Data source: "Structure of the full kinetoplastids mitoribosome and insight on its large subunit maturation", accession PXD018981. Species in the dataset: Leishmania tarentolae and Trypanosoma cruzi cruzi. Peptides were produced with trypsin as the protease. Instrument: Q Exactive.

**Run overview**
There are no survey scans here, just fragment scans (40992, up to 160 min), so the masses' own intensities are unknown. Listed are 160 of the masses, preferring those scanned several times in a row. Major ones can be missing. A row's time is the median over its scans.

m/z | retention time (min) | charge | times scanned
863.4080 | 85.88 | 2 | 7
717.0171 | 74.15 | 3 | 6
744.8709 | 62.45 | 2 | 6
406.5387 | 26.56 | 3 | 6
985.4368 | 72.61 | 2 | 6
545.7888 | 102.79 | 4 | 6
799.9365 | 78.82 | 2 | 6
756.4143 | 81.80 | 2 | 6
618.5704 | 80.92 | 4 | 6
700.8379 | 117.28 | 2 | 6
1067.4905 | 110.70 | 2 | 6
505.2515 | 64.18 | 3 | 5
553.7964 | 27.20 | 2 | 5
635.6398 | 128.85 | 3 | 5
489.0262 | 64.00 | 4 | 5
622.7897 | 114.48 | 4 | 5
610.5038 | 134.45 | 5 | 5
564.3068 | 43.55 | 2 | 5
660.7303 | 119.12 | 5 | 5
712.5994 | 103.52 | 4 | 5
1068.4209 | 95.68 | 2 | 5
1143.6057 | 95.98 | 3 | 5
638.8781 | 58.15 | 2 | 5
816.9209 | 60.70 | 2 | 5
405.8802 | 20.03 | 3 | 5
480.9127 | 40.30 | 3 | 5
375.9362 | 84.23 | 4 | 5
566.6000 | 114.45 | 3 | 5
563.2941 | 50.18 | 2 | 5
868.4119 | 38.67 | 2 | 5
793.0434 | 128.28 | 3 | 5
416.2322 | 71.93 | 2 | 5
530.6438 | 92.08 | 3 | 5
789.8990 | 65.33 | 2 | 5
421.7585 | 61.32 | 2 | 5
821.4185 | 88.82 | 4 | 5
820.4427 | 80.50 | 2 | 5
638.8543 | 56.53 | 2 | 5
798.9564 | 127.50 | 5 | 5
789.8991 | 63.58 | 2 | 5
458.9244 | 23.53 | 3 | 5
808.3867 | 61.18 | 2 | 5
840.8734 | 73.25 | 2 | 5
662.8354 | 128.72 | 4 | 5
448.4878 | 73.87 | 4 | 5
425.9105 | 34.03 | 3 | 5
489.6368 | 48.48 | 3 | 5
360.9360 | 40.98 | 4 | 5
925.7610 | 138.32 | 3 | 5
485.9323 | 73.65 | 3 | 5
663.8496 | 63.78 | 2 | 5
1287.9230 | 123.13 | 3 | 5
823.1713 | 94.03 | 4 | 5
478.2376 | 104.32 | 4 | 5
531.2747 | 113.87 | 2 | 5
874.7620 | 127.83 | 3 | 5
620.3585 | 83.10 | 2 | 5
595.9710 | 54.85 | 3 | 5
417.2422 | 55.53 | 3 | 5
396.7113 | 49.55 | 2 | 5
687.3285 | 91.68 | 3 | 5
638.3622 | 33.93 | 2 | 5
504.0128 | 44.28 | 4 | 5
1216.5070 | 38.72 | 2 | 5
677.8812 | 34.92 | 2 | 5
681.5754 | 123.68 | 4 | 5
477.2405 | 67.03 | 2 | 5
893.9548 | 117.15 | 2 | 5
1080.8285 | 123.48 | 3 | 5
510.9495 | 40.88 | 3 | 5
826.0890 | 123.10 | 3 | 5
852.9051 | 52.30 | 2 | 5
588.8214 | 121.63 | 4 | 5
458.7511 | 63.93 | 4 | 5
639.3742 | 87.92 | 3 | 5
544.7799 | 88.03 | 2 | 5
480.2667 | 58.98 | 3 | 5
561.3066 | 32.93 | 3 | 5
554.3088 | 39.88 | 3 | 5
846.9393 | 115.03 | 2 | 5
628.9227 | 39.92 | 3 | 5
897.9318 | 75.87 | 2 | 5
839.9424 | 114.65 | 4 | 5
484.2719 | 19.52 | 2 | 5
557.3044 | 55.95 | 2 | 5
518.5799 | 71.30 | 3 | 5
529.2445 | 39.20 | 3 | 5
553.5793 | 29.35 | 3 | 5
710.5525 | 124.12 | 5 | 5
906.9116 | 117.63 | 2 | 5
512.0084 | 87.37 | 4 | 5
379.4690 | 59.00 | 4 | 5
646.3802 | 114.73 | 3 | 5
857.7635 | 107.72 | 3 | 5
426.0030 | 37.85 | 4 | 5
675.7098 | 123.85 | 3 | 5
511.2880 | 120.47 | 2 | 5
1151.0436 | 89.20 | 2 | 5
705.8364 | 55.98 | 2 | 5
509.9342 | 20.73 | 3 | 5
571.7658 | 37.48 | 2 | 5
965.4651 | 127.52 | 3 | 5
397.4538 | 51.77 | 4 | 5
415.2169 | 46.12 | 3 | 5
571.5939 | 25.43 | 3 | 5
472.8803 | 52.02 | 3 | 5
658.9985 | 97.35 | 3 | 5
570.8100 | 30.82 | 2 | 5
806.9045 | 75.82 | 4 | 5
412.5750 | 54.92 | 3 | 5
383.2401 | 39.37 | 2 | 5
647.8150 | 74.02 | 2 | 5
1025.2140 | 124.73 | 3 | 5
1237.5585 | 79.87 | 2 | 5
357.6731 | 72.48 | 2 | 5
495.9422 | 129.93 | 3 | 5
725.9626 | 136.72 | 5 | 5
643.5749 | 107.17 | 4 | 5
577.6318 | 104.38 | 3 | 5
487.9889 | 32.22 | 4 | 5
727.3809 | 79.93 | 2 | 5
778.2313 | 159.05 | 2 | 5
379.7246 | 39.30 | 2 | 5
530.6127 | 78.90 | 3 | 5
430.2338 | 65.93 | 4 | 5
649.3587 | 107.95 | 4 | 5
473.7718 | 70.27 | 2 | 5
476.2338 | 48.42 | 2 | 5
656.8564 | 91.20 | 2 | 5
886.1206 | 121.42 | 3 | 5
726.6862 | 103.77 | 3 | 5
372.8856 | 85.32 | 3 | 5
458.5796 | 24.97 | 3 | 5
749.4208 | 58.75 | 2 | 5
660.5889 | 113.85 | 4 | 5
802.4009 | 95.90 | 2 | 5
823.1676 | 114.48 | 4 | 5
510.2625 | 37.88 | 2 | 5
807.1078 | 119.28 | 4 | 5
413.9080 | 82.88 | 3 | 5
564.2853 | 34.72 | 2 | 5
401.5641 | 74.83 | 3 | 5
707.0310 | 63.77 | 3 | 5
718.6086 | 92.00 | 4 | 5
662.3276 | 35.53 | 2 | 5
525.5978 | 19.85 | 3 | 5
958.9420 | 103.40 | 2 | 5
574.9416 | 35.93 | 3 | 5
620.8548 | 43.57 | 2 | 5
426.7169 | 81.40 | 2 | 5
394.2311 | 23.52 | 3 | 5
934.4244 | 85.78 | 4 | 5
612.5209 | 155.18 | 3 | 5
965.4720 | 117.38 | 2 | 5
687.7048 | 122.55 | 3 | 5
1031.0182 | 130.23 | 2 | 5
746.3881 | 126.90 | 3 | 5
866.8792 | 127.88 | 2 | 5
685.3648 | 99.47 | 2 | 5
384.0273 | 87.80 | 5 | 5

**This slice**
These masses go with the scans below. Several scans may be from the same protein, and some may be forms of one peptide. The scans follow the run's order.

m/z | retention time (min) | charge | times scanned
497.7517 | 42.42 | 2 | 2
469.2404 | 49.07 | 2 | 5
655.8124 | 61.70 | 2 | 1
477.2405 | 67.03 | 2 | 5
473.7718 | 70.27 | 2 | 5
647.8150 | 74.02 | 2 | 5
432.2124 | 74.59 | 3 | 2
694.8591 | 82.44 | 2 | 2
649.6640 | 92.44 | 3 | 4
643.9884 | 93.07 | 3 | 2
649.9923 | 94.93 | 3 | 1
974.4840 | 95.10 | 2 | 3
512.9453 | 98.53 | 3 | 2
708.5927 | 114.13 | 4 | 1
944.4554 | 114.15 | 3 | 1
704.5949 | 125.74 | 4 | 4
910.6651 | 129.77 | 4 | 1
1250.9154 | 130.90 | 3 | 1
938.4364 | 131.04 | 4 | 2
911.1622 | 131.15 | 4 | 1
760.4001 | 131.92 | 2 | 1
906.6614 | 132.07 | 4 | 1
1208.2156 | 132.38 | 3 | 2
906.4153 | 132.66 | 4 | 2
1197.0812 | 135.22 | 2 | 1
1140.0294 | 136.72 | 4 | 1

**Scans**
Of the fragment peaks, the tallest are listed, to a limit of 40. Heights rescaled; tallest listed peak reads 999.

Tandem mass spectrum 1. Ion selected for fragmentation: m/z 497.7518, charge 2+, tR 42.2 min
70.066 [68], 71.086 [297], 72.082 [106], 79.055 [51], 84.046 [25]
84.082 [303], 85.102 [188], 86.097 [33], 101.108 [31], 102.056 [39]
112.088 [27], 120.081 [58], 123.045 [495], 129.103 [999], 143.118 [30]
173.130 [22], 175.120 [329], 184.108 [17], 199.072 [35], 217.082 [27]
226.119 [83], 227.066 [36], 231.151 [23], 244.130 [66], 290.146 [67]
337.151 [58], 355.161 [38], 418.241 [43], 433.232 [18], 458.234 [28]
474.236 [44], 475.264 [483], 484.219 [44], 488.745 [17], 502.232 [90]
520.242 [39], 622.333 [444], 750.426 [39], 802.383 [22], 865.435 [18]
Possible peptides:
1) FVSADGKDR [medium]
What each peak is: {"175.12": "y1", "290.15": "y2", "418.24": "y3", "475.26": "y4", "520.24": "b5", "458.23": "y4-NH3", "502.23": "b5-H2O", "802.38": "b8-H2O", "488.75": "prec-H2O++", "72.08": "immonium V", "84.08": "immonium K-NH3", "101.11": "immonium K", "112.09": "immonium R-NH3", "120.08": "immonium F"}

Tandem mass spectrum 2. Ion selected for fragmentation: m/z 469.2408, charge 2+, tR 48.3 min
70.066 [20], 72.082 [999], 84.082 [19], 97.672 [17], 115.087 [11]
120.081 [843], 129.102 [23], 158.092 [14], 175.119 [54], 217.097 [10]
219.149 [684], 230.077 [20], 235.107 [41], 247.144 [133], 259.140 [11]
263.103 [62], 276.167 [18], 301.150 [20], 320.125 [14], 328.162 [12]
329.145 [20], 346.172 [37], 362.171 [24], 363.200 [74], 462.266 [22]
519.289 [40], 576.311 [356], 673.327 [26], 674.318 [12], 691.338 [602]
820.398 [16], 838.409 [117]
Possible peptides:
1) VFN(deam)GGVSTR [high]
What each peak is: {"175.12": "y1", "276.17": "y2", "363.20": "y3", "462.27": "y4", "519.29": "y5", "576.31": "y6", "691.34": "y7", "346.17": "y7++", "838.41": "y8", "247.14": "b2", "362.17": "b3", "158.09": "y1-NH3", "259.14": "y2-NH3", "673.33": "y7-H2O", "820.40": "y8-H2O", "219.15": "a2", "230.08": "int(N(deam)GG)", "235.11": "int(FN(deam)-CO)", "263.10": "int(FN(deam))", "301.15": "int(GGVS)", "320.13": "int(FN(deam)G)", "329.15": "int(N(deam)GGV)", "72.08": "immonium V", "120.08": "immonium F"}

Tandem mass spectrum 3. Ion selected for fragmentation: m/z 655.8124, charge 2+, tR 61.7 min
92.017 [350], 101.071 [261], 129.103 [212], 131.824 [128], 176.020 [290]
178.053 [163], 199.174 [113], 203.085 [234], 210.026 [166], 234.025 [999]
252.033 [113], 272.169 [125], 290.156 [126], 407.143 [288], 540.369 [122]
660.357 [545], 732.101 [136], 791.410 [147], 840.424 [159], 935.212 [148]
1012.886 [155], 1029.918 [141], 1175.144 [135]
Possible peptides:
1) M(ox)MQLMPPGHPR [low]
2) MM(ox)QLMPPGHPR [very low]
The fragments leave the site open.
What each peak is (best match): {"272.17": "y2", "660.36": "y6", "791.41": "y7", "407.14": "b3", "101.07": "immonium Q"}

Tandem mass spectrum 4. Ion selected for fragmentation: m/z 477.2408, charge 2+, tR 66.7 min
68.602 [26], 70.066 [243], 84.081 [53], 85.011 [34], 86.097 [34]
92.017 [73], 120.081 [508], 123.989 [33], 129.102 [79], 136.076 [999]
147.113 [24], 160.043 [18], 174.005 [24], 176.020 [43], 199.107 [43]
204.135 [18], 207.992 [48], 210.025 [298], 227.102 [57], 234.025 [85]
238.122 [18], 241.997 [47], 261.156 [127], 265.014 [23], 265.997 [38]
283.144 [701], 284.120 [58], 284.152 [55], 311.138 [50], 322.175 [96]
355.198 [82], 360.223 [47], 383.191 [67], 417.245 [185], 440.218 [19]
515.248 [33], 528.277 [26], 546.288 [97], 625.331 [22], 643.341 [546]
Possible peptides:
1) YFPEGVGGK [high]
What each peak is: {"147.11": "y1", "204.14": "y2", "261.16": "y3", "360.22": "y4", "417.25": "y5", "546.29": "y6", "643.34": "y7", "322.18": "y7++", "311.14": "b2", "129.10": "y1-H2O", "528.28": "y6-H2O", "625.33": "y7-H2O", "283.14": "a2", "199.11": "int(PE-CO)", "227.10": "int(PE)", "383.19": "int(PEGV)", "70.07": "immonium P", "84.08": "immonium K-NH3", "120.08": "immonium F", "136.08": "immonium Y"}

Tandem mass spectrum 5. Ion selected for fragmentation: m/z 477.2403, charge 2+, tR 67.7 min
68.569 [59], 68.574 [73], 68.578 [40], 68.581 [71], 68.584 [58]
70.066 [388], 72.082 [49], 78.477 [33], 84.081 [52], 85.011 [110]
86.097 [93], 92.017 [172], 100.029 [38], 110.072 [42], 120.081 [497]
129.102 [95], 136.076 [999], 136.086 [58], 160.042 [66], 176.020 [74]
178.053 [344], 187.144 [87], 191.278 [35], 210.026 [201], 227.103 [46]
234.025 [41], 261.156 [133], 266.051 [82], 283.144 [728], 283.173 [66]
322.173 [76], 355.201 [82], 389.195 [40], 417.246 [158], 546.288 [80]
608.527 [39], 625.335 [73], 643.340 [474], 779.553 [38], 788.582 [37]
Same precursor as scan 4. The peaks in common include scan 4's y3, y5, y6, y7 and y7++.
Possible peptides:
1) YFPEGVGGK [high]
What each peak is: {"261.16": "y3", "417.25": "y5", "546.29": "y6", "643.34": "y7", "322.17": "y7++", "129.10": "y1-H2O", "625.34": "y7-H2O", "283.14": "a2", "227.10": "int(PE)", "70.07": "immonium P", "72.08": "immonium V", "84.08": "immonium K-NH3", "120.08": "immonium F", "136.08": "immonium Y"}

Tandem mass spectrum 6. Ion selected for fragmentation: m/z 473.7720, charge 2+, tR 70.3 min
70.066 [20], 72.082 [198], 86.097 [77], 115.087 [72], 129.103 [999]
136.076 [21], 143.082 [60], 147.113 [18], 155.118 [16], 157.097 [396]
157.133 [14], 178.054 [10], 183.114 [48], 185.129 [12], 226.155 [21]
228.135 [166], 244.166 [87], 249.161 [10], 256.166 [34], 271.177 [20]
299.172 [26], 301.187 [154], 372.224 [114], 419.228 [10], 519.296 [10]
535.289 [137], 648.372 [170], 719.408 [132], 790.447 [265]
Possible peptides:
1) GVAALYAGPK [high]
What each peak is: {"147.11": "y1", "244.17": "y2", "301.19": "y3", "372.22": "y4", "535.29": "y5", "648.37": "y6", "719.41": "y7", "790.45": "y8", "157.10": "b2", "228.14": "b3", "299.17": "b4", "226.16": "y2-H2O", "129.10": "a2", "271.18": "a4", "115.09": "int(AA-CO)", "143.08": "int(AA)", "157.13": "int(AL-CO)", "185.13": "int(AL)", "256.17": "int(AAL)", "419.23": "int(AALY)", "70.07": "immonium P", "72.08": "immonium V", "86.10": "immonium L/I", "136.08": "immonium Y"}

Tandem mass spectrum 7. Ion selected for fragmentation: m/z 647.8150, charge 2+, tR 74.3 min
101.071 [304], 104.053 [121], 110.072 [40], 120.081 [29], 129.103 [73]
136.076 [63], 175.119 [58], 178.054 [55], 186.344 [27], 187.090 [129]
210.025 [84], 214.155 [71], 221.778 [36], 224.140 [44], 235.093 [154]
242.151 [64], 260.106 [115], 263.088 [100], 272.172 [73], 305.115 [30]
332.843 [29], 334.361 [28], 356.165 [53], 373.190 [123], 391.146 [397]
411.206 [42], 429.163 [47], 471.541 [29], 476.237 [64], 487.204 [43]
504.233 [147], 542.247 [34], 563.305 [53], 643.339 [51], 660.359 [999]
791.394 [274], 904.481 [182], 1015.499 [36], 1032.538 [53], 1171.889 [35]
Possible peptides:
1) MMQLMPPGHPR [high]
What each peak is: {"175.12": "y1", "272.17": "y2", "563.31": "y5", "660.36": "y6", "791.39": "y7", "904.48": "y8", "1032.54": "y9", "263.09": "b2", "391.15": "b3", "504.23": "b4", "643.34": "y6-NH3", "487.20": "b4-NH3", "235.09": "a2", "476.24": "a4", "214.16": "int(QL-CO)", "242.15": "int(QL)", "260.11": "int(MQ)", "373.19": "int(MQL)", "101.07": "immonium Q", "104.05": "immonium M", "110.07": "immonium H"}

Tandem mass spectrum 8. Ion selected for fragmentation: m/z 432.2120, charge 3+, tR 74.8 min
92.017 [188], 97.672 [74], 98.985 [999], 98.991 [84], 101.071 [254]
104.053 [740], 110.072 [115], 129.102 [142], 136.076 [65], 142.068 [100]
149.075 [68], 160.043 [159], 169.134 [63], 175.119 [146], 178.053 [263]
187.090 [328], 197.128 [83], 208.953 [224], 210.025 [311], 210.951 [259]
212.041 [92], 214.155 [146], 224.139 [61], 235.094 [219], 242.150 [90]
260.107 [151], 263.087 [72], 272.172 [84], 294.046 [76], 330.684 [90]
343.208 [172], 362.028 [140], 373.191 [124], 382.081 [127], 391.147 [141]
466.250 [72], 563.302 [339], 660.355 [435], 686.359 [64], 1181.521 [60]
Same neutral mass as scan 7, at another charge and at about the same time. The peaks in common include scan 7's b2, b3, y1, y2, y5 and y6.
Possible peptides:
1) MMQLMPPGHPR [high]
What each peak is: {"175.12": "y1", "272.17": "y2", "466.25": "y4", "563.30": "y5", "660.36": "y6", "330.68": "y6++", "263.09": "b2", "391.15": "b3", "235.09": "a2", "373.19": "int(MQL)", "101.07": "immonium Q", "104.05": "immonium M", "110.07": "immonium H"}

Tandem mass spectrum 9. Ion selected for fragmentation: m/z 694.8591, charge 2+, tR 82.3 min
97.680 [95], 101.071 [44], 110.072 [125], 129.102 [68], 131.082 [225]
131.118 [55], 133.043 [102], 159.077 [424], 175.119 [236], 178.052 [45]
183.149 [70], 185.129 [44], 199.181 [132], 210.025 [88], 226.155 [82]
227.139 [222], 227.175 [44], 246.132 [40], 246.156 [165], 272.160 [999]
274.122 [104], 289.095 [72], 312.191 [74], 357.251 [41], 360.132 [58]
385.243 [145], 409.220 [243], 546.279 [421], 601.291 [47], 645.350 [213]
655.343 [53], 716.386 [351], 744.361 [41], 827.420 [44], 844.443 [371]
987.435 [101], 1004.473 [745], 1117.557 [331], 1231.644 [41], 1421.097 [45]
Possible peptides:
1) SALLC(cam)QAVHYAR [high]
What each peak is: {"175.12": "y1", "246.16": "y2", "409.22": "y3", "546.28": "y4", "645.35": "y5", "716.39": "y6", "844.44": "y7", "1004.47": "y8", "1117.56": "y9", "159.08": "b2", "272.16": "b3", "385.24": "b4", "827.42": "y7-NH3", "131.08": "a2", "357.25": "a4", "185.13": "int(AL)", "199.18": "int(LL-CO)", "227.18": "int(LL)", "274.12": "int(LC(cam))", "289.10": "int(C(cam)Q)", "360.13": "int(C(cam)QA)", "101.07": "immonium Q", "110.07": "immonium H", "133.04": "immonium C(cam)"}

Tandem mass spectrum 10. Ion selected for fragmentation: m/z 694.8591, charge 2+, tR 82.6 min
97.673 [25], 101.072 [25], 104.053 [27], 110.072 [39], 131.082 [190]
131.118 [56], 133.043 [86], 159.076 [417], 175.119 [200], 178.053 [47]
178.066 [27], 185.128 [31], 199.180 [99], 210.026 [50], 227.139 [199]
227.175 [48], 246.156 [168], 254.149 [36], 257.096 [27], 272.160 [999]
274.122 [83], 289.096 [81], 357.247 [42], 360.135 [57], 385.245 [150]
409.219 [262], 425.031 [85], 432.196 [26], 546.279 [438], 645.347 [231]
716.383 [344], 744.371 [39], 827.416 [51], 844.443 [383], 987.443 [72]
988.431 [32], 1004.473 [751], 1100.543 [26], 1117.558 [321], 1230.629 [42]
Same precursor as scan 9 and at about the same time. Shared peaks include scan 9's y2, y3, y4, y5, y6, y7, y8 and y9.
Possible peptides:
1) SALLC(cam)QAVHYAR [high]
What each peak is: {"175.12": "y1", "246.16": "y2", "409.22": "y3", "546.28": "y4", "645.35": "y5", "716.38": "y6", "844.44": "y7", "1004.47": "y8", "1117.56": "y9", "159.08": "b2", "272.16": "b3", "385.25": "b4", "744.37": "b7", "827.42": "y7-NH3", "987.44": "y8-NH3", "254.15": "b3-H2O", "131.08": "a2", "357.25": "a4", "185.13": "int(AL)", "199.18": "int(LL-CO)", "227.18": "int(LL)", "274.12": "int(LC(cam))", "289.10": "int(C(cam)Q)", "360.14": "int(C(cam)QA)", "101.07": "immonium Q", "110.07": "immonium H", "133.04": "immonium C(cam)"}

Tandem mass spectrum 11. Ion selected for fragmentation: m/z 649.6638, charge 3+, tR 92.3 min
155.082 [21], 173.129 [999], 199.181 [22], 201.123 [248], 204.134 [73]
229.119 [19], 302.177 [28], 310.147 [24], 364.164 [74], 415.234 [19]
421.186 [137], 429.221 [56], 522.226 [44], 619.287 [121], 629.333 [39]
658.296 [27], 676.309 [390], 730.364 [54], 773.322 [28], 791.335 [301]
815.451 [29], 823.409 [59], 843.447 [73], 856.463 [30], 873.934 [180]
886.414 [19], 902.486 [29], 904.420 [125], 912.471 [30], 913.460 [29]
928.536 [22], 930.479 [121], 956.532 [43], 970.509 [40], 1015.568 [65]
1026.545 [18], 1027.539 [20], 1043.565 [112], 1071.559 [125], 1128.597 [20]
Possible peptides:
1) SLTNGRPGFIIDGPTGC(cam)GK [high]
What each peak is: {"204.13": "y2", "364.16": "y3", "421.19": "y4", "619.29": "y6", "310.15": "y6++", "676.31": "y7", "791.34": "y8", "904.42": "y9", "823.41": "y16++", "873.93": "y17++", "201.12": "b2", "629.33": "b6", "930.48": "b9", "1043.57": "b10", "658.30": "y7-H2O", "773.32": "y8-H2O", "886.41": "y9-H2O", "912.47": "b9-H2O", "913.46": "b9-NH3", "1026.55": "b10-NH3", "173.13": "a2", "902.49": "a9", "1015.57": "a10", "155.08": "int(PG)", "229.12": "int(ID)", "415.23": "int(PGFI)", "429.22": "int(TNGR)", "1027.54": "b10-NH3 isotope"}

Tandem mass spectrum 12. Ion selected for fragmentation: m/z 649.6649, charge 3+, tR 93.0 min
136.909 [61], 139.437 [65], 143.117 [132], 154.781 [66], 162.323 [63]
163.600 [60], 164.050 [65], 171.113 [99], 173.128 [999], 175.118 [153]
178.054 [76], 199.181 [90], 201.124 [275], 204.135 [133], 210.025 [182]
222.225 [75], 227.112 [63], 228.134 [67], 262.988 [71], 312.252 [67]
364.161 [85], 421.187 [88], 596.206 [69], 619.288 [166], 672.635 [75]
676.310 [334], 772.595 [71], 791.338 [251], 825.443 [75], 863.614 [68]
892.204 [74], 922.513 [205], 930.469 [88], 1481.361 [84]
The same precursor as scan 11. The peaks in common include that scan's b2, b9, y2, y3, y4, y6, y7 and y8.
Possible peptides:
1) SLTNGRPGFIIDGPTGC(cam)GK [fairly high]
What each peak is: {"204.14": "y2", "364.16": "y3", "421.19": "y4", "619.29": "y6", "676.31": "y7", "791.34": "y8", "201.12": "b2", "930.47": "b9", "173.13": "a2"}

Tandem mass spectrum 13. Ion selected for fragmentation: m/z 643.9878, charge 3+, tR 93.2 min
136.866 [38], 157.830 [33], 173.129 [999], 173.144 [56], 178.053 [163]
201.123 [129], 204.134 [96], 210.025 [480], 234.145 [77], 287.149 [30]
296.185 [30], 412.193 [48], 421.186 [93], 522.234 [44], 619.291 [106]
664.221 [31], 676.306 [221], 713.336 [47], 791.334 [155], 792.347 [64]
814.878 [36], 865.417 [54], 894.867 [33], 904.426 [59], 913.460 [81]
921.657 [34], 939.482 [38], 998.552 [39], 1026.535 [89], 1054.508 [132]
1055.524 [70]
Relative to scan 11, this peptide measures about 17.03 Da lighter. Shared peaks include that scan's b2, y2, y4, y6, y7, y8 and y9. Moved by the same mass, divided by the ion's charge: that scan's b9 to 913.46, b10 to 1026.54, y17++ to 865.42.
Possible peptides:
1) SLTN(-nh3)GRPGFIIDGPTGC(cam)GK [medium]
What each peak is: {"204.13": "y2", "421.19": "y4", "522.23": "y5", "619.29": "y6", "676.31": "y7", "791.33": "y8", "904.43": "y9", "865.42": "y17++", "201.12": "b2", "913.46": "b9", "1026.54": "b10", "173.13": "a2", "412.19": "int(TN(-nh3)GR)"}

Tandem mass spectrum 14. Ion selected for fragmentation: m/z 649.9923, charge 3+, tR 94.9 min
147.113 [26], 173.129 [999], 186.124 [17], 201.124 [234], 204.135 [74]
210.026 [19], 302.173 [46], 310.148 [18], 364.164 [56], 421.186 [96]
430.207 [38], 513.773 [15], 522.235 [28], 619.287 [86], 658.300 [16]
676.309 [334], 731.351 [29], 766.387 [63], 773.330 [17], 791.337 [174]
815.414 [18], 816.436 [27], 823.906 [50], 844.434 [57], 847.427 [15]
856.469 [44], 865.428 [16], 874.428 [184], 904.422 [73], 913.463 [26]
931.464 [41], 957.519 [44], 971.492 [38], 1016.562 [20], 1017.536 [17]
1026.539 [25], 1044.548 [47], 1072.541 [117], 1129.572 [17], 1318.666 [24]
Relative to scan 12, the neutral mass is about 0.98 Da heavier. The peaks in common include that scan's b2, y2, y3, y4, y6, y7 and y8. Shifted by that mass: that scan's b9 to 931.46.
Possible peptides:
1) SLTN(deam)GRPGFIIDGPTGC(cam)GK [high]
What each peak is: {"147.11": "y1", "204.14": "y2", "364.16": "y3", "421.19": "y4", "522.24": "y5", "619.29": "y6", "310.15": "y6++", "676.31": "y7", "791.34": "y8", "904.42": "y9", "766.39": "y15++", "823.91": "y16++", "874.43": "y17++", "201.12": "b2", "302.17": "b3", "931.46": "b9", "1044.55": "b10", "186.12": "y2-H2O", "658.30": "y7-H2O", "773.33": "y8-H2O", "865.43": "y17-H2O++", "913.46": "b9-H2O", "1026.54": "b10-H2O", "513.77": "b10-H2O++", "173.13": "a2", "430.21": "int(TN(deam)GR)"}

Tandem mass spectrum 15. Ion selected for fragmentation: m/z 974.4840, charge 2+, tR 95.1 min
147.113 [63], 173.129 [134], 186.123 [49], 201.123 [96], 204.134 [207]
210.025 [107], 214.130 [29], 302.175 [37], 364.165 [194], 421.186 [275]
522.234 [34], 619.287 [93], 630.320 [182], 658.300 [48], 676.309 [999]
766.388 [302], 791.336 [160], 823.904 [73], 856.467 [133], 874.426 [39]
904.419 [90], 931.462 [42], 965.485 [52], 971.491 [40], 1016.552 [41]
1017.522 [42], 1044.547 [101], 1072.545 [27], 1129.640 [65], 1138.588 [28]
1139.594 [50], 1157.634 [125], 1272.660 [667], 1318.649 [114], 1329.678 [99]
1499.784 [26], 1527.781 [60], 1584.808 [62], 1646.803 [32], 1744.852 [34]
The same neutral mass as scan 14, at another charge and at about the same time. The peaks in common include scan 14's y5, y6, y7, y8, y9, y15++, y16++ and y17++.
Possible peptides:
1) SLTN(deam)GRPGFIIDGPTGC(cam)GK [high]
What each peak is: {"147.11": "y1", "204.13": "y2", "364.17": "y3", "421.19": "y4", "522.23": "y5", "619.29": "y6", "676.31": "y7", "791.34": "y8", "904.42": "y9", "1318.65": "y13", "766.39": "y15++", "1646.80": "y16", "823.90": "y16++", "874.43": "y17++", "201.12": "b2", "302.18": "b3", "630.32": "b6", "931.46": "b9", "1044.55": "b10", "1157.63": "b11", "1272.66": "b12", "1329.68": "b13", "1527.78": "b15", "1584.81": "b16", "186.12": "y2-H2O", "658.30": "y7-H2O", "173.13": "a2", "1016.55": "a10", "1129.64": "a11", "1499.78": "a15", "965.49": "prec-H2O++", "214.13": "int(GR)"}

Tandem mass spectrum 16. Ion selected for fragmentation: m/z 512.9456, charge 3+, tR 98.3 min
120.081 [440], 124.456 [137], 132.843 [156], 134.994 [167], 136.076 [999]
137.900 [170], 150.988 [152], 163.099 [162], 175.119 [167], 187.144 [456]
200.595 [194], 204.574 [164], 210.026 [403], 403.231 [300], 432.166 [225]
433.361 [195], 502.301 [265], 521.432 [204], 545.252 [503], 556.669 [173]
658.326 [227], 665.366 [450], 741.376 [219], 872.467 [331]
Possible peptides:
1) C(cam)RDIITLYVANAK [high]
What each peak is: {"403.23": "y4", "502.30": "y5", "665.37": "y6", "432.17": "b3", "545.25": "b4", "872.47": "b7", "741.38": "b6-H2O", "136.08": "immonium Y"}

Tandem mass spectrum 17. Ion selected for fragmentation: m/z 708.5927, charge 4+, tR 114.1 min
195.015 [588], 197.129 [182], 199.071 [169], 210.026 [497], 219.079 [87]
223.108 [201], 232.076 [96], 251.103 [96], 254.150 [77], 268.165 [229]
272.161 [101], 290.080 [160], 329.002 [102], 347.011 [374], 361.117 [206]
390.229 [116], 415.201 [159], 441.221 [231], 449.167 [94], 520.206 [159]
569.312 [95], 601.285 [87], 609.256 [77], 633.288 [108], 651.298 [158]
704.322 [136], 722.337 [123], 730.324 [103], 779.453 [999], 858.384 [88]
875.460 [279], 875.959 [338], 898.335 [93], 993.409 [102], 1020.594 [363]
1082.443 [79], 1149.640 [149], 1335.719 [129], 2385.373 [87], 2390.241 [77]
Possible peptides:
1) IASYTDAC(cam)EAPVAM(ox)WEGAIPLKHER [fairly high]
What each peak is: {"441.22": "y3", "569.31": "y4", "779.45": "y6", "390.23": "y6++", "1020.59": "y9", "1149.64": "y10", "1335.72": "y11", "875.46": "y15++", "272.16": "b3", "651.30": "b6", "722.34": "b7", "1082.44": "b10", "254.15": "b3-H2O", "633.29": "b6-H2O", "704.32": "b7-H2O", "993.41": "b9-H2O", "197.13": "int(PV)", "219.08": "int(AM(ox))", "223.11": "int(SY-CO)", "232.08": "int(AC(cam))", "251.10": "int(SY)", "268.17": "int(APV)", "290.08": "int(C(cam)E)", "361.12": "int(AC(cam)E)", "415.20": "int(PVAM(ox))", "601.29": "int(PVAM(ox)W)", "730.32": "int(PVAM(ox)WE)", "875.96": "y15++ isotope"}

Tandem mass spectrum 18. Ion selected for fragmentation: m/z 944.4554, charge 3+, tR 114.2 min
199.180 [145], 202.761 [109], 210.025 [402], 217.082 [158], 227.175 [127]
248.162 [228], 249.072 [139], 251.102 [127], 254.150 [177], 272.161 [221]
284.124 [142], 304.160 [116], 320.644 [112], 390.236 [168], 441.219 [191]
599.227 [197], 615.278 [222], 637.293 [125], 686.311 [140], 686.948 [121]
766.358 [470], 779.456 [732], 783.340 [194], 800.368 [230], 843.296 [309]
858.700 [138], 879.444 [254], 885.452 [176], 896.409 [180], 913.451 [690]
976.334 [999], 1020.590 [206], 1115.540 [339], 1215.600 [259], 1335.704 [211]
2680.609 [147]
The same neutral mass as scan 17, in a different charge state and at about the same time. Shared peaks include scan 17's b3, y3, y6, y6++, y9 and y11.
Possible peptides:
1) IASYTDAC(cam)EAPVAM(ox)WEGAIPLKHER [fairly high]
What each peak is: {"304.16": "y2", "441.22": "y3", "779.46": "y6", "390.24": "y6++", "1020.59": "y9", "1335.70": "y11", "272.16": "b3", "254.15": "b3-H2O"}

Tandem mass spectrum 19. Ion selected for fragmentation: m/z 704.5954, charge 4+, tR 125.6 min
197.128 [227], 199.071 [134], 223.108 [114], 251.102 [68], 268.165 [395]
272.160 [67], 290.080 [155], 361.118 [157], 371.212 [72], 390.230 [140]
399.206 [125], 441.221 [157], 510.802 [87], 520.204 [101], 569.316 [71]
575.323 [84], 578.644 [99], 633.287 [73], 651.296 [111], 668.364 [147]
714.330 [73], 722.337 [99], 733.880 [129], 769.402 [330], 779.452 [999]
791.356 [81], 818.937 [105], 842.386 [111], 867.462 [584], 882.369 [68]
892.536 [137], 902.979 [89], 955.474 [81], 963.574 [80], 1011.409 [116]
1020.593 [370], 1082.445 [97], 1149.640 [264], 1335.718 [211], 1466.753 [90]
Compared with scan 17, this peptide measures about 15.99 Da lighter. Shared peaks include scan 17's b10, y3, y4, y6, y6++, y9, y10 and y11. Shifted by that mass, divided by the ion's charge: that scan's y15++ to 867.46.
Possible peptides:
1) IASYTDAC(cam)EAPVAMWEGAIPLKHER [high]
What each peak is: {"441.22": "y3", "569.32": "y4", "779.45": "y6", "390.23": "y6++", "892.54": "y7", "963.57": "y8", "1020.59": "y9", "510.80": "y9++", "1149.64": "y10", "575.32": "y10++", "1335.72": "y11", "668.36": "y11++", "1466.75": "y12", "733.88": "y12++", "769.40": "y13++", "818.94": "y14++", "867.46": "y15++", "578.64": "y15+++", "902.98": "y16++", "272.16": "b3", "651.30": "b6", "722.34": "b7", "882.37": "b8", "1011.41": "b9", "1082.45": "b10", "633.29": "b6-H2O", "197.13": "int(PV)", "223.11": "int(SY-CO)", "251.10": "int(SY)", "268.17": "int(APV)", "290.08": "int(C(cam)E)", "361.12": "int(AC(cam)E)", "399.21": "int(PVAM)", "714.33": "int(PVAMWE)"}

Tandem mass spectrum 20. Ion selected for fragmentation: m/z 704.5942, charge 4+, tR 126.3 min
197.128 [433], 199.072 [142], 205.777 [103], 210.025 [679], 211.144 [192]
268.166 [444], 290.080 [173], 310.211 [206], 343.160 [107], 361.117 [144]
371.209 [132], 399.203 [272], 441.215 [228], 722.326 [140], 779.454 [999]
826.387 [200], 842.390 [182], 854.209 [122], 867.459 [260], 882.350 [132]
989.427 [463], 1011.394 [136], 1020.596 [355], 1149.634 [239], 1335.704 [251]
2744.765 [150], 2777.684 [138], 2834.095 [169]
The same precursor as scan 19. Shared peaks include that scan's b8, b9, y3, y6, y9, y10, y11 and y15++.
Possible peptides:
1) IASYTDAC(cam)EAPVAMWEGAIPLKHER [fairly high]
What each peak is: {"441.22": "y3", "779.45": "y6", "1020.60": "y9", "1149.63": "y10", "1335.70": "y11", "867.46": "y15++", "722.33": "b7", "882.35": "b8", "1011.39": "b9", "361.12": "int(AC(cam)E)", "399.20": "int(PVAM)"}

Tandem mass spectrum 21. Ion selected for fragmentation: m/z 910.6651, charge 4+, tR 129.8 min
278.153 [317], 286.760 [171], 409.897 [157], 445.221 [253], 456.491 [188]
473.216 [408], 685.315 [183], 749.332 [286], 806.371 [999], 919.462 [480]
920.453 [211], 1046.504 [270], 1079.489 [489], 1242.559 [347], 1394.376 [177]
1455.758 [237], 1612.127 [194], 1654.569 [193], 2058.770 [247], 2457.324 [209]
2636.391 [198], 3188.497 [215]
Possible peptides:
1) TYAHPPEIHPTNLSFNDIDSM(ox)YC(cam)IGNDELMK with an M+1 precursor [low]
What each peak is: {"278.15": "y2", "806.37": "y7", "919.46": "y8", "1079.49": "y9", "1242.56": "y10", "473.22": "b4", "1046.50": "b9", "445.22": "a4"}

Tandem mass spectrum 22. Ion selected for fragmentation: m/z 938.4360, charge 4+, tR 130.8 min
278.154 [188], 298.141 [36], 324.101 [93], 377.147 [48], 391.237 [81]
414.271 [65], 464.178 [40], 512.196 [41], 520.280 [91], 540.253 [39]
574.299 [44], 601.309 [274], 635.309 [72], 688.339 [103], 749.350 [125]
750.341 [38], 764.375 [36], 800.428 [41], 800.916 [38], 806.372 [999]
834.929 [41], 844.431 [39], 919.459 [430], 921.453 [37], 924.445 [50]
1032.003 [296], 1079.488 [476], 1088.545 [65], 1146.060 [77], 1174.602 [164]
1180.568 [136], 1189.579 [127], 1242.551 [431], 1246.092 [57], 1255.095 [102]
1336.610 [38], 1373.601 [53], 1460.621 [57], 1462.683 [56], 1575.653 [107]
Possible peptides:
1) KTYAHPPEIHPTNLSFNDIDSMYC(cam)IGNDELMK [high]
What each peak is: {"278.15": "y2", "391.24": "y3", "520.28": "y4", "635.31": "y5", "749.35": "y6", "806.37": "y7", "919.46": "y8", "1079.49": "y9", "1242.55": "y10", "1373.60": "y11", "1460.62": "y12", "1575.65": "y13", "601.31": "b5", "1174.60": "b10", "1032.00": "b18++", "688.34": "b18+++", "1088.55": "b19++", "1146.06": "b20++", "764.38": "b20+++", "1189.58": "b21++", "1255.10": "b22++", "834.93": "b15-H2O++", "1180.57": "b21-H2O++", "1246.09": "b22-H2O++", "324.10": "int(YC(cam))", "377.15": "int(FND)", "464.18": "int(SFND)", "574.30": "int(PPEIH)"}

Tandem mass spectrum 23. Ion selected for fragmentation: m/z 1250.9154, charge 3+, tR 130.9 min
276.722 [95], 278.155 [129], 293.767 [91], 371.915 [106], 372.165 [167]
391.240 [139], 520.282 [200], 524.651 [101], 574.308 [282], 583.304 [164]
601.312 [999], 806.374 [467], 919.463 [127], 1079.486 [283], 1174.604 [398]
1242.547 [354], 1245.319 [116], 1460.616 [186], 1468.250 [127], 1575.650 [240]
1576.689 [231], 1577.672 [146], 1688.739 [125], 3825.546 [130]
The same neutral mass as scan 22, at another charge and at about the same time. The peaks in common include that scan's y3, y4, y7, y8, y9, y10, y12 and y13.
Possible peptides:
1) KTYAHPPEIHPTNLSFNDIDSMYC(cam)IGNDELMK [fairly high]
What each peak is: {"278.16": "y2", "391.24": "y3", "520.28": "y4", "806.37": "y7", "919.46": "y8", "1079.49": "y9", "1242.55": "y10", "1460.62": "y12", "1575.65": "y13", "1688.74": "y14", "601.31": "b5", "1174.60": "b10", "583.30": "b5-H2O", "372.17": "int(YAH)"}

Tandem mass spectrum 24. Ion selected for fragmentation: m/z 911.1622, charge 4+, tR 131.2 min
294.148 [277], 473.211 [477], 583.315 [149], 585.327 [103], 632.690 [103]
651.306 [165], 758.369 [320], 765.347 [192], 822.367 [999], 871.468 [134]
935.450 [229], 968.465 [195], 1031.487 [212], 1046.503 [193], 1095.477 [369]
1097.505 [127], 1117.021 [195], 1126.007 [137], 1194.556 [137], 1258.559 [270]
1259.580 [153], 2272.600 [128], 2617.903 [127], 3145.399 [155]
Possible peptides:
1) TYAHPPEIHPTNLSFNDIDSMYC(cam)IGNDELM(ox)K with an M+3 precursor [low]
2) TYAHPPEIHPTNLSFN(deam)DIDSMYC(cam)IGNDELM(ox)K with an M+2 precursor [very low]
3) TYAHPPEIHPTN(deam)LSFNDIDSMYC(cam)IGNDELM(ox)K with an M+2 precursor [very low]
Deamidation and a 13C precursor both add about 1 Da.
What each peak is (best match): {"294.15": "y2", "651.31": "y5", "765.35": "y6", "822.37": "y7", "935.45": "y8", "1095.48": "y9", "1258.56": "y10", "473.21": "b4", "1046.50": "b9", "758.37": "y7-CH4SO", "1031.49": "y9-CH4SO", "1117.02": "b20-NH3++"}

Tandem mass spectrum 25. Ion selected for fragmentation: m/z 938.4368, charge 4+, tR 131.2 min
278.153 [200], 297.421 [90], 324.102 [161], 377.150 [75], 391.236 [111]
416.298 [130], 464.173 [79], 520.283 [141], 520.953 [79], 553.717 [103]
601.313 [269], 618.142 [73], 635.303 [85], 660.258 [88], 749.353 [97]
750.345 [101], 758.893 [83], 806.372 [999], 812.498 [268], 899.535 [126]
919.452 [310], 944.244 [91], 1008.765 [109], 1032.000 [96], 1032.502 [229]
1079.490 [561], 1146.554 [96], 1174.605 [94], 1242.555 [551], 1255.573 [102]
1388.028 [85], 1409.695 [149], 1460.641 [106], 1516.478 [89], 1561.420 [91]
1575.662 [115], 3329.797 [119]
The same precursor as scan 22 and at about the same time. The peaks in common include scan 22's y5, y6, y7, y8, y9, y10, y12 and y13.
Possible peptides:
1) KTYAHPPEIHPTNLSFNDIDSMYC(cam)IGNDELMK [fairly high]
What each peak is: {"278.15": "y2", "391.24": "y3", "520.28": "y4", "635.30": "y5", "749.35": "y6", "806.37": "y7", "919.45": "y8", "1079.49": "y9", "1242.56": "y10", "1460.64": "y12", "1575.66": "y13", "601.31": "b5", "1174.61": "b10", "1032.00": "b18++", "324.10": "int(YC(cam))", "1032.50": "b18++ isotope"}

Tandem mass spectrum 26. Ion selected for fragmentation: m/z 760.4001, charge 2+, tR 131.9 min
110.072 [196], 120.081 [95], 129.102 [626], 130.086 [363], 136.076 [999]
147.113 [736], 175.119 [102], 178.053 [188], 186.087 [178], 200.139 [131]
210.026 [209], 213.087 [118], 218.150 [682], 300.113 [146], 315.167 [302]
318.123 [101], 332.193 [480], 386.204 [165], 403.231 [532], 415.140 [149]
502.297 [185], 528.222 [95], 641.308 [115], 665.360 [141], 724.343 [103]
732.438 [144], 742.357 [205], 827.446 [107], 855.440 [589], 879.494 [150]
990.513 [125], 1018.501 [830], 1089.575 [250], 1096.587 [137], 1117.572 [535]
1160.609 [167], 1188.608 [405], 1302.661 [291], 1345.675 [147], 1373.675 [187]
Compared with scan 16, the neutral mass is about 17.03 Da lighter. The peaks in common include that scan's y4, y5 and y6. Shifted by that mass: scan 16's b3 to 415.14, b4 to 528.22, b7 to 855.44.
Possible peptides:
1) C(pyrocam)RDIITLYVANAK [medium]
What each peak is: {"147.11": "y1", "218.15": "y2", "332.19": "y3", "403.23": "y4", "502.30": "y5", "665.36": "y6", "879.49": "y8", "300.11": "b2", "415.14": "b3", "528.22": "b4", "641.31": "b5", "742.36": "b6", "855.44": "b7", "1018.50": "b8", "1117.57": "b9", "1188.61": "b10", "1302.66": "b11", "129.10": "y1-H2O", "130.09": "y1-NH3", "200.14": "y2-H2O", "315.17": "y3-NH3", "386.20": "y4-NH3", "724.34": "b6-H2O", "827.45": "a7", "990.51": "a8", "1089.58": "a9", "1160.61": "a10", "186.09": "int(AN)", "136.08": "immonium Y"}

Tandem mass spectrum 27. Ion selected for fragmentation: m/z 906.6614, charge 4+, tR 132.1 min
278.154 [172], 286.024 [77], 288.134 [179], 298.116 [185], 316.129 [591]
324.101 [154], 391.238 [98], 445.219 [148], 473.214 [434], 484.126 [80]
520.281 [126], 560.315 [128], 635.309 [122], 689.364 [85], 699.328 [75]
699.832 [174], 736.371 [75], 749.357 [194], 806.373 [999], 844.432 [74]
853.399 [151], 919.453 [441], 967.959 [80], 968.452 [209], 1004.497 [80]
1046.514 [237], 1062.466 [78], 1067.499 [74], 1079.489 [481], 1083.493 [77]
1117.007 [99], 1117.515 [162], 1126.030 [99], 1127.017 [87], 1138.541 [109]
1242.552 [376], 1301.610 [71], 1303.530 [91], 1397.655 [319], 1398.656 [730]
Relative to scan 22, the neutral mass is about 127.10 Da lighter. Shared peaks include scan 22's y3, y4, y5, y6, y7, y8, y9 and y10. Moved by the same mass, divided by the ion's charge: that scan's b18++ to 968.45 (b17++ here), b21++ to 1126.03 (b20++ here).
Possible peptides:
1) TYAHPPEIHPTNLSFN(deam)DIDSMYC(cam)IGNDELMK [low]
2) TYAHPPEIHPTNLSFNDIDSMYC(cam)IGNDELMK with an M+1 precursor [very low]
3) TYAHPPEIHPTN(deam)LSFNDIDSMYC(cam)IGNDELMK [very low]
What each peak is (best match): {"278.15": "y2", "391.24": "y3", "520.28": "y4", "635.31": "y5", "749.36": "y6", "806.37": "y7", "919.45": "y8", "1079.49": "y9", "1242.55": "y10", "473.21": "b4", "1046.51": "b9", "736.37": "b13++", "968.45": "b17++", "1126.03": "b20++", "1062.47": "y9-NH3", "1117.01": "b20-H2O++", "1117.52": "b20-NH3++", "445.22": "a4", "324.10": "int(YC(cam))"}

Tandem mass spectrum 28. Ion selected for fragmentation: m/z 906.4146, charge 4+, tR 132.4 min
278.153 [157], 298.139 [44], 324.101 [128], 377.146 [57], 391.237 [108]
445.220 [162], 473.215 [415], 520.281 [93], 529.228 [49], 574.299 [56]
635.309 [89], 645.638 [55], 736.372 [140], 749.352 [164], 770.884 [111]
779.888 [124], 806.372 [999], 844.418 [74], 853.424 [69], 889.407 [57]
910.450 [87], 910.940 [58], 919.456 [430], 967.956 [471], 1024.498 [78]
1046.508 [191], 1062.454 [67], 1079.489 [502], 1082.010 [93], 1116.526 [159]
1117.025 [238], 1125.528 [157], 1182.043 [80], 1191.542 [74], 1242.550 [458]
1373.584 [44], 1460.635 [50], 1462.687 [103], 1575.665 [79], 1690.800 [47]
Against scan 22, this peptide measures about 128.09 Da lighter. Recurring here: that scan's y6, y7, y8, y9, y10, y11, y12 and y13. Moved by the same mass, divided by the ion's charge: scan 22's b5 to 473.22 (b4 here), b10 to 1046.51 (b9 here), b18++ to 967.96 (b17++ here), b18+++ to 645.64 (b17+++ here), b19++ to 1024.50 (b18++ here).
Possible peptides:
1) TYAHPPEIHPTNLSFNDIDSMYC(cam)IGNDELMK [high]
What each peak is: {"278.15": "y2", "391.24": "y3", "520.28": "y4", "635.31": "y5", "749.35": "y6", "806.37": "y7", "919.46": "y8", "1079.49": "y9", "1242.55": "y10", "1373.58": "y11", "1460.64": "y12", "1575.67": "y13", "473.22": "b4", "1046.51": "b9", "736.37": "b13++", "779.89": "b14++", "853.42": "b15++", "910.45": "b16++", "967.96": "b17++", "645.64": "b17+++", "1024.50": "b18++", "1082.01": "b19++", "1125.53": "b20++", "1062.45": "y9-NH3", "770.88": "b14-H2O++", "844.42": "b15-H2O++", "1116.53": "b20-H2O++", "1117.03": "b20-NH3++", "1182.04": "b21-H2O++", "445.22": "a4", "324.10": "int(YC(cam))", "377.15": "int(FND)", "574.30": "int(PPEIH)"}

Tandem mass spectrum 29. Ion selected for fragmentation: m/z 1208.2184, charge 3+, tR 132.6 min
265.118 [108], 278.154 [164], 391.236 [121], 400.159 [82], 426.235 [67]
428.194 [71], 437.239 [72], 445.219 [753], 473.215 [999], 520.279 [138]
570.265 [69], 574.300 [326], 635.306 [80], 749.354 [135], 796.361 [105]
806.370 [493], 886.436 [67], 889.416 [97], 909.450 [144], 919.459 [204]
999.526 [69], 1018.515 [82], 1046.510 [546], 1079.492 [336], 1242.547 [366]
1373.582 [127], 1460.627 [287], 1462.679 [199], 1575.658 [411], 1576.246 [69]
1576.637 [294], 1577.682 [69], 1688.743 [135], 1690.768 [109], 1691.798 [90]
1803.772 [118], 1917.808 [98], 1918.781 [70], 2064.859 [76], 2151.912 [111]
The same neutral mass as scan 28, at another charge and at about the same time. The peaks in common include that scan's y6, y7, y8, y9, y10, y11, y12 and y13.
Possible peptides:
1) TYAHPPEIHPTNLSFNDIDSMYC(cam)IGNDELMK [high]
What each peak is: {"278.15": "y2", "391.24": "y3", "520.28": "y4", "635.31": "y5", "749.35": "y6", "806.37": "y7", "919.46": "y8", "1079.49": "y9", "1242.55": "y10", "1373.58": "y11", "1460.63": "y12", "1575.66": "y13", "1688.74": "y14", "1803.77": "y15", "1917.81": "y16", "2064.86": "y17", "2151.91": "y18", "265.12": "b2", "473.22": "b4", "570.27": "b5", "796.36": "b7", "909.45": "b8", "1046.51": "b9", "445.22": "a4", "1018.52": "a9", "426.24": "int(PTNL)", "437.24": "int(PPEI)", "574.30": "int(PPEIH)"}

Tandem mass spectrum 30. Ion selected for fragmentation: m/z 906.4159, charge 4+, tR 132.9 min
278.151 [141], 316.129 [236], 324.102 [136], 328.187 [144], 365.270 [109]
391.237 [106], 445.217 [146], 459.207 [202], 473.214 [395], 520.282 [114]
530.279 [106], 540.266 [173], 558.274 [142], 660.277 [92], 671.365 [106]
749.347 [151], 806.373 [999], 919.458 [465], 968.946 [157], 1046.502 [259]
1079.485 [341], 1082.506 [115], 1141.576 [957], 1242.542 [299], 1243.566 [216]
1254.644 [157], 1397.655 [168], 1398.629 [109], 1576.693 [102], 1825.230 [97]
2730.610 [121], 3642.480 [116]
The same neutral mass as scan 29, at another charge and at about the same time. The peaks in common include scan 29's y2, y3, y4, y6, y7, y8, y9 and y10.
Possible peptides:
1) TYAHPPEIHPTNLSFNDIDSMYC(cam)IGNDELMK [fairly high]
What each peak is: {"278.15": "y2", "391.24": "y3", "520.28": "y4", "749.35": "y6", "806.37": "y7", "919.46": "y8", "1079.49": "y9", "1242.54": "y10", "473.21": "b4", "1046.50": "b9", "445.22": "a4", "324.10": "int(YC(cam))"}

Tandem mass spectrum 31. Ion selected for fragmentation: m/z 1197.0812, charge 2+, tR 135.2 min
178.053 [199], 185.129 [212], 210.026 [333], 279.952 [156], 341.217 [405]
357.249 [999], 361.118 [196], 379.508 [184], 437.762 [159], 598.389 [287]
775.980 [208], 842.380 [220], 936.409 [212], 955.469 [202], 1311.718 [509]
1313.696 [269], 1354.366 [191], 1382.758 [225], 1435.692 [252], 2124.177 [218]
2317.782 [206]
Possible peptides:
1) IASYTDAC(cam)EAPVAMWEGAIPLK [low]
What each peak is: {"357.25": "y3", "598.39": "y6", "1311.72": "y12", "1382.76": "y13", "185.13": "b2", "361.12": "int(AC(cam)E)"}

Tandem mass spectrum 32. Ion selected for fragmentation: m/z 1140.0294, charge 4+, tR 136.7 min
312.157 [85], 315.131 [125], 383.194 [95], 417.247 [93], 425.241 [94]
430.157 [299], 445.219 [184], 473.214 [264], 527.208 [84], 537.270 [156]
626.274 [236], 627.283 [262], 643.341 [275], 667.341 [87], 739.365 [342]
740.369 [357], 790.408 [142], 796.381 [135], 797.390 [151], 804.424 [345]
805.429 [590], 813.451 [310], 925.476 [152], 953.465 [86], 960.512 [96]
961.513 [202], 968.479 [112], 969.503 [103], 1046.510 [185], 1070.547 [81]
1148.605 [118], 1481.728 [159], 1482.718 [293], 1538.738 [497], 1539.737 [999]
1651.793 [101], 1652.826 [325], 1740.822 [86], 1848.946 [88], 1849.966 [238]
Relative to scan 30, this peptide measures about 934.45 Da heavier. Recurring here: that scan's b4 and b9. Shifted by that mass: scan 30's y7 to 1740.82 (y16 here).
Possible peptides:
1) TYAHPPEIHPTNLSFNDIDSMYC(cam)IGNDELMKYFPEGVGGK [low]
What each peak is: {"417.25": "y5", "643.34": "y7", "790.41": "y8", "953.47": "y9", "1740.82": "y16", "473.21": "b4", "1046.51": "b9", "445.22": "a4"}
Looks chimeric with: DQADPVIGPEWTYPGIFENK/2 at m/z 1138.55, with b3 315.13, b4 430.16, b5 527.21, y4 537.27, b6 626.27, b7 739.37, b8 796.38, y7 804.42

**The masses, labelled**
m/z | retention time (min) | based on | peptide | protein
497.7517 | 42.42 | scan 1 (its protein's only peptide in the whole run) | FVSADGKDR (uncertain) | Hydroxymethylglutaryl-coenzyme A synthase N-terminal domain-containing protein (A0A640KJ71), if the peptide is right (rests on one peptide)
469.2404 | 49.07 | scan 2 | VFN(deam)GGVSTR | Small ribosomal subunit protein mS29 (A0A640KGW8)
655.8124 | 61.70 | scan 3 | M(ox)MQLMPPGHPR (site uncertain) | Small ribosomal subunit protein mS29 (A0A640KGW8)
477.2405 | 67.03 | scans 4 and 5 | YFPEGVGGK | Small ribosomal subunit protein mS29 (A0A640KGW8)
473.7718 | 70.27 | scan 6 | GVAALYAGPK | Small ribosomal subunit protein mS29 (A0A640KGW8)
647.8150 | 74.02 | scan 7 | MMQLMPPGHPR | Small ribosomal subunit protein mS29 (A0A640KGW8)
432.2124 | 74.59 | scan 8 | MMQLMPPGHPR | Small ribosomal subunit protein mS29 (A0A640KGW8)
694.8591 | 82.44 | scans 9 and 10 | SALLC(cam)QAVHYAR | Small ribosomal subunit protein mS29 (A0A640KGW8)
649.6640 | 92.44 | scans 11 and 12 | SLTNGRPGFIIDGPTGC(cam)GK | Small ribosomal subunit protein mS29 (A0A640KGW8)
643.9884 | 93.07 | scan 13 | SLTN(-nh3)GRPGFIIDGPTGC(cam)GK (uncertain) | Small ribosomal subunit protein mS29 (A0A640KGW8), if the peptide is right
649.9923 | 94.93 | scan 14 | SLTN(deam)GRPGFIIDGPTGC(cam)GK | Small ribosomal subunit protein mS29 (A0A640KGW8)
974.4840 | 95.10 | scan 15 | SLTN(deam)GRPGFIIDGPTGC(cam)GK | Small ribosomal subunit protein mS29 (A0A640KGW8)
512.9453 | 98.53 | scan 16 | C(cam)RDIITLYVANAK | Small ribosomal subunit protein mS29 (A0A640KGW8)
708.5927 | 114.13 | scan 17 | IASYTDAC(cam)EAPVAM(ox)WEGAIPLKHER | Small ribosomal subunit protein mS29 (A0A640KGW8)
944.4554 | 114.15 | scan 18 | IASYTDAC(cam)EAPVAM(ox)WEGAIPLKHER | Small ribosomal subunit protein mS29 (A0A640KGW8)
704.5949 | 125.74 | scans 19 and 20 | IASYTDAC(cam)EAPVAMWEGAIPLKHER | Small ribosomal subunit protein mS29 (A0A640KGW8)
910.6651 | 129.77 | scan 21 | TYAHPPEIHPTNLSFNDIDSM(ox)YC(cam)IGNDELMK with an M+1 precursor (uncertain) | Small ribosomal subunit protein mS29 (A0A640KGW8), if the peptide is right
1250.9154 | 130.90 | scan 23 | KTYAHPPEIHPTNLSFNDIDSMYC(cam)IGNDELMK | Small ribosomal subunit protein mS29 (A0A640KGW8)
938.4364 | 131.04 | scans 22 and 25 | KTYAHPPEIHPTNLSFNDIDSMYC(cam)IGNDELMK | Small ribosomal subunit protein mS29 (A0A640KGW8)
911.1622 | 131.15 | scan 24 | TYAHPPEIHPTNLSFNDIDSMYC(cam)IGNDELM(ox)K with an M+3 precursor (uncertain) | Small ribosomal subunit protein mS29 (A0A640KGW8)
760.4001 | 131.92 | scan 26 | C(pyrocam)RDIITLYVANAK (uncertain) | Small ribosomal subunit protein mS29 (A0A640KGW8), if the peptide is right
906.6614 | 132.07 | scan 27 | TYAHPPEIHPTNLSFN(deam)DIDSMYC(cam)IGNDELMK (modification uncertain) | Small ribosomal subunit protein mS29 (A0A640KGW8)
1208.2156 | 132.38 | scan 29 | TYAHPPEIHPTNLSFNDIDSMYC(cam)IGNDELMK | Small ribosomal subunit protein mS29 (A0A640KGW8)
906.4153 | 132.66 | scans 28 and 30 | TYAHPPEIHPTNLSFNDIDSMYC(cam)IGNDELMK | Small ribosomal subunit protein mS29 (A0A640KGW8)
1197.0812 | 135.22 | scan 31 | IASYTDAC(cam)EAPVAMWEGAIPLK (uncertain) | Small ribosomal subunit protein mS29 (A0A640KGW8), if the peptide is right
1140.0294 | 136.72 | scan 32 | TYAHPPEIHPTNLSFNDIDSMYC(cam)IGNDELMKYFPEGVGGK (uncertain) | Small ribosomal subunit protein mS29 (A0A640KGW8), if the peptide is right

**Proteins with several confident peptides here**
- Scans 2, 3, 4, 5, 6, 7, 8, 9, 10, 11, 12, 14, 15, 16, 17, 18, 19, 20, 22, 23, 24, 25, 27, 28, 29 and 30: 10 peptides of Small ribosomal subunit protein mS29 (LtaPh_1200400, A0A640KGW8). These scans cover residues 11-54, 58-109 and 139-182 of its 500 residues. Scans 13, 21, 26, 31 and 32 may belong here too.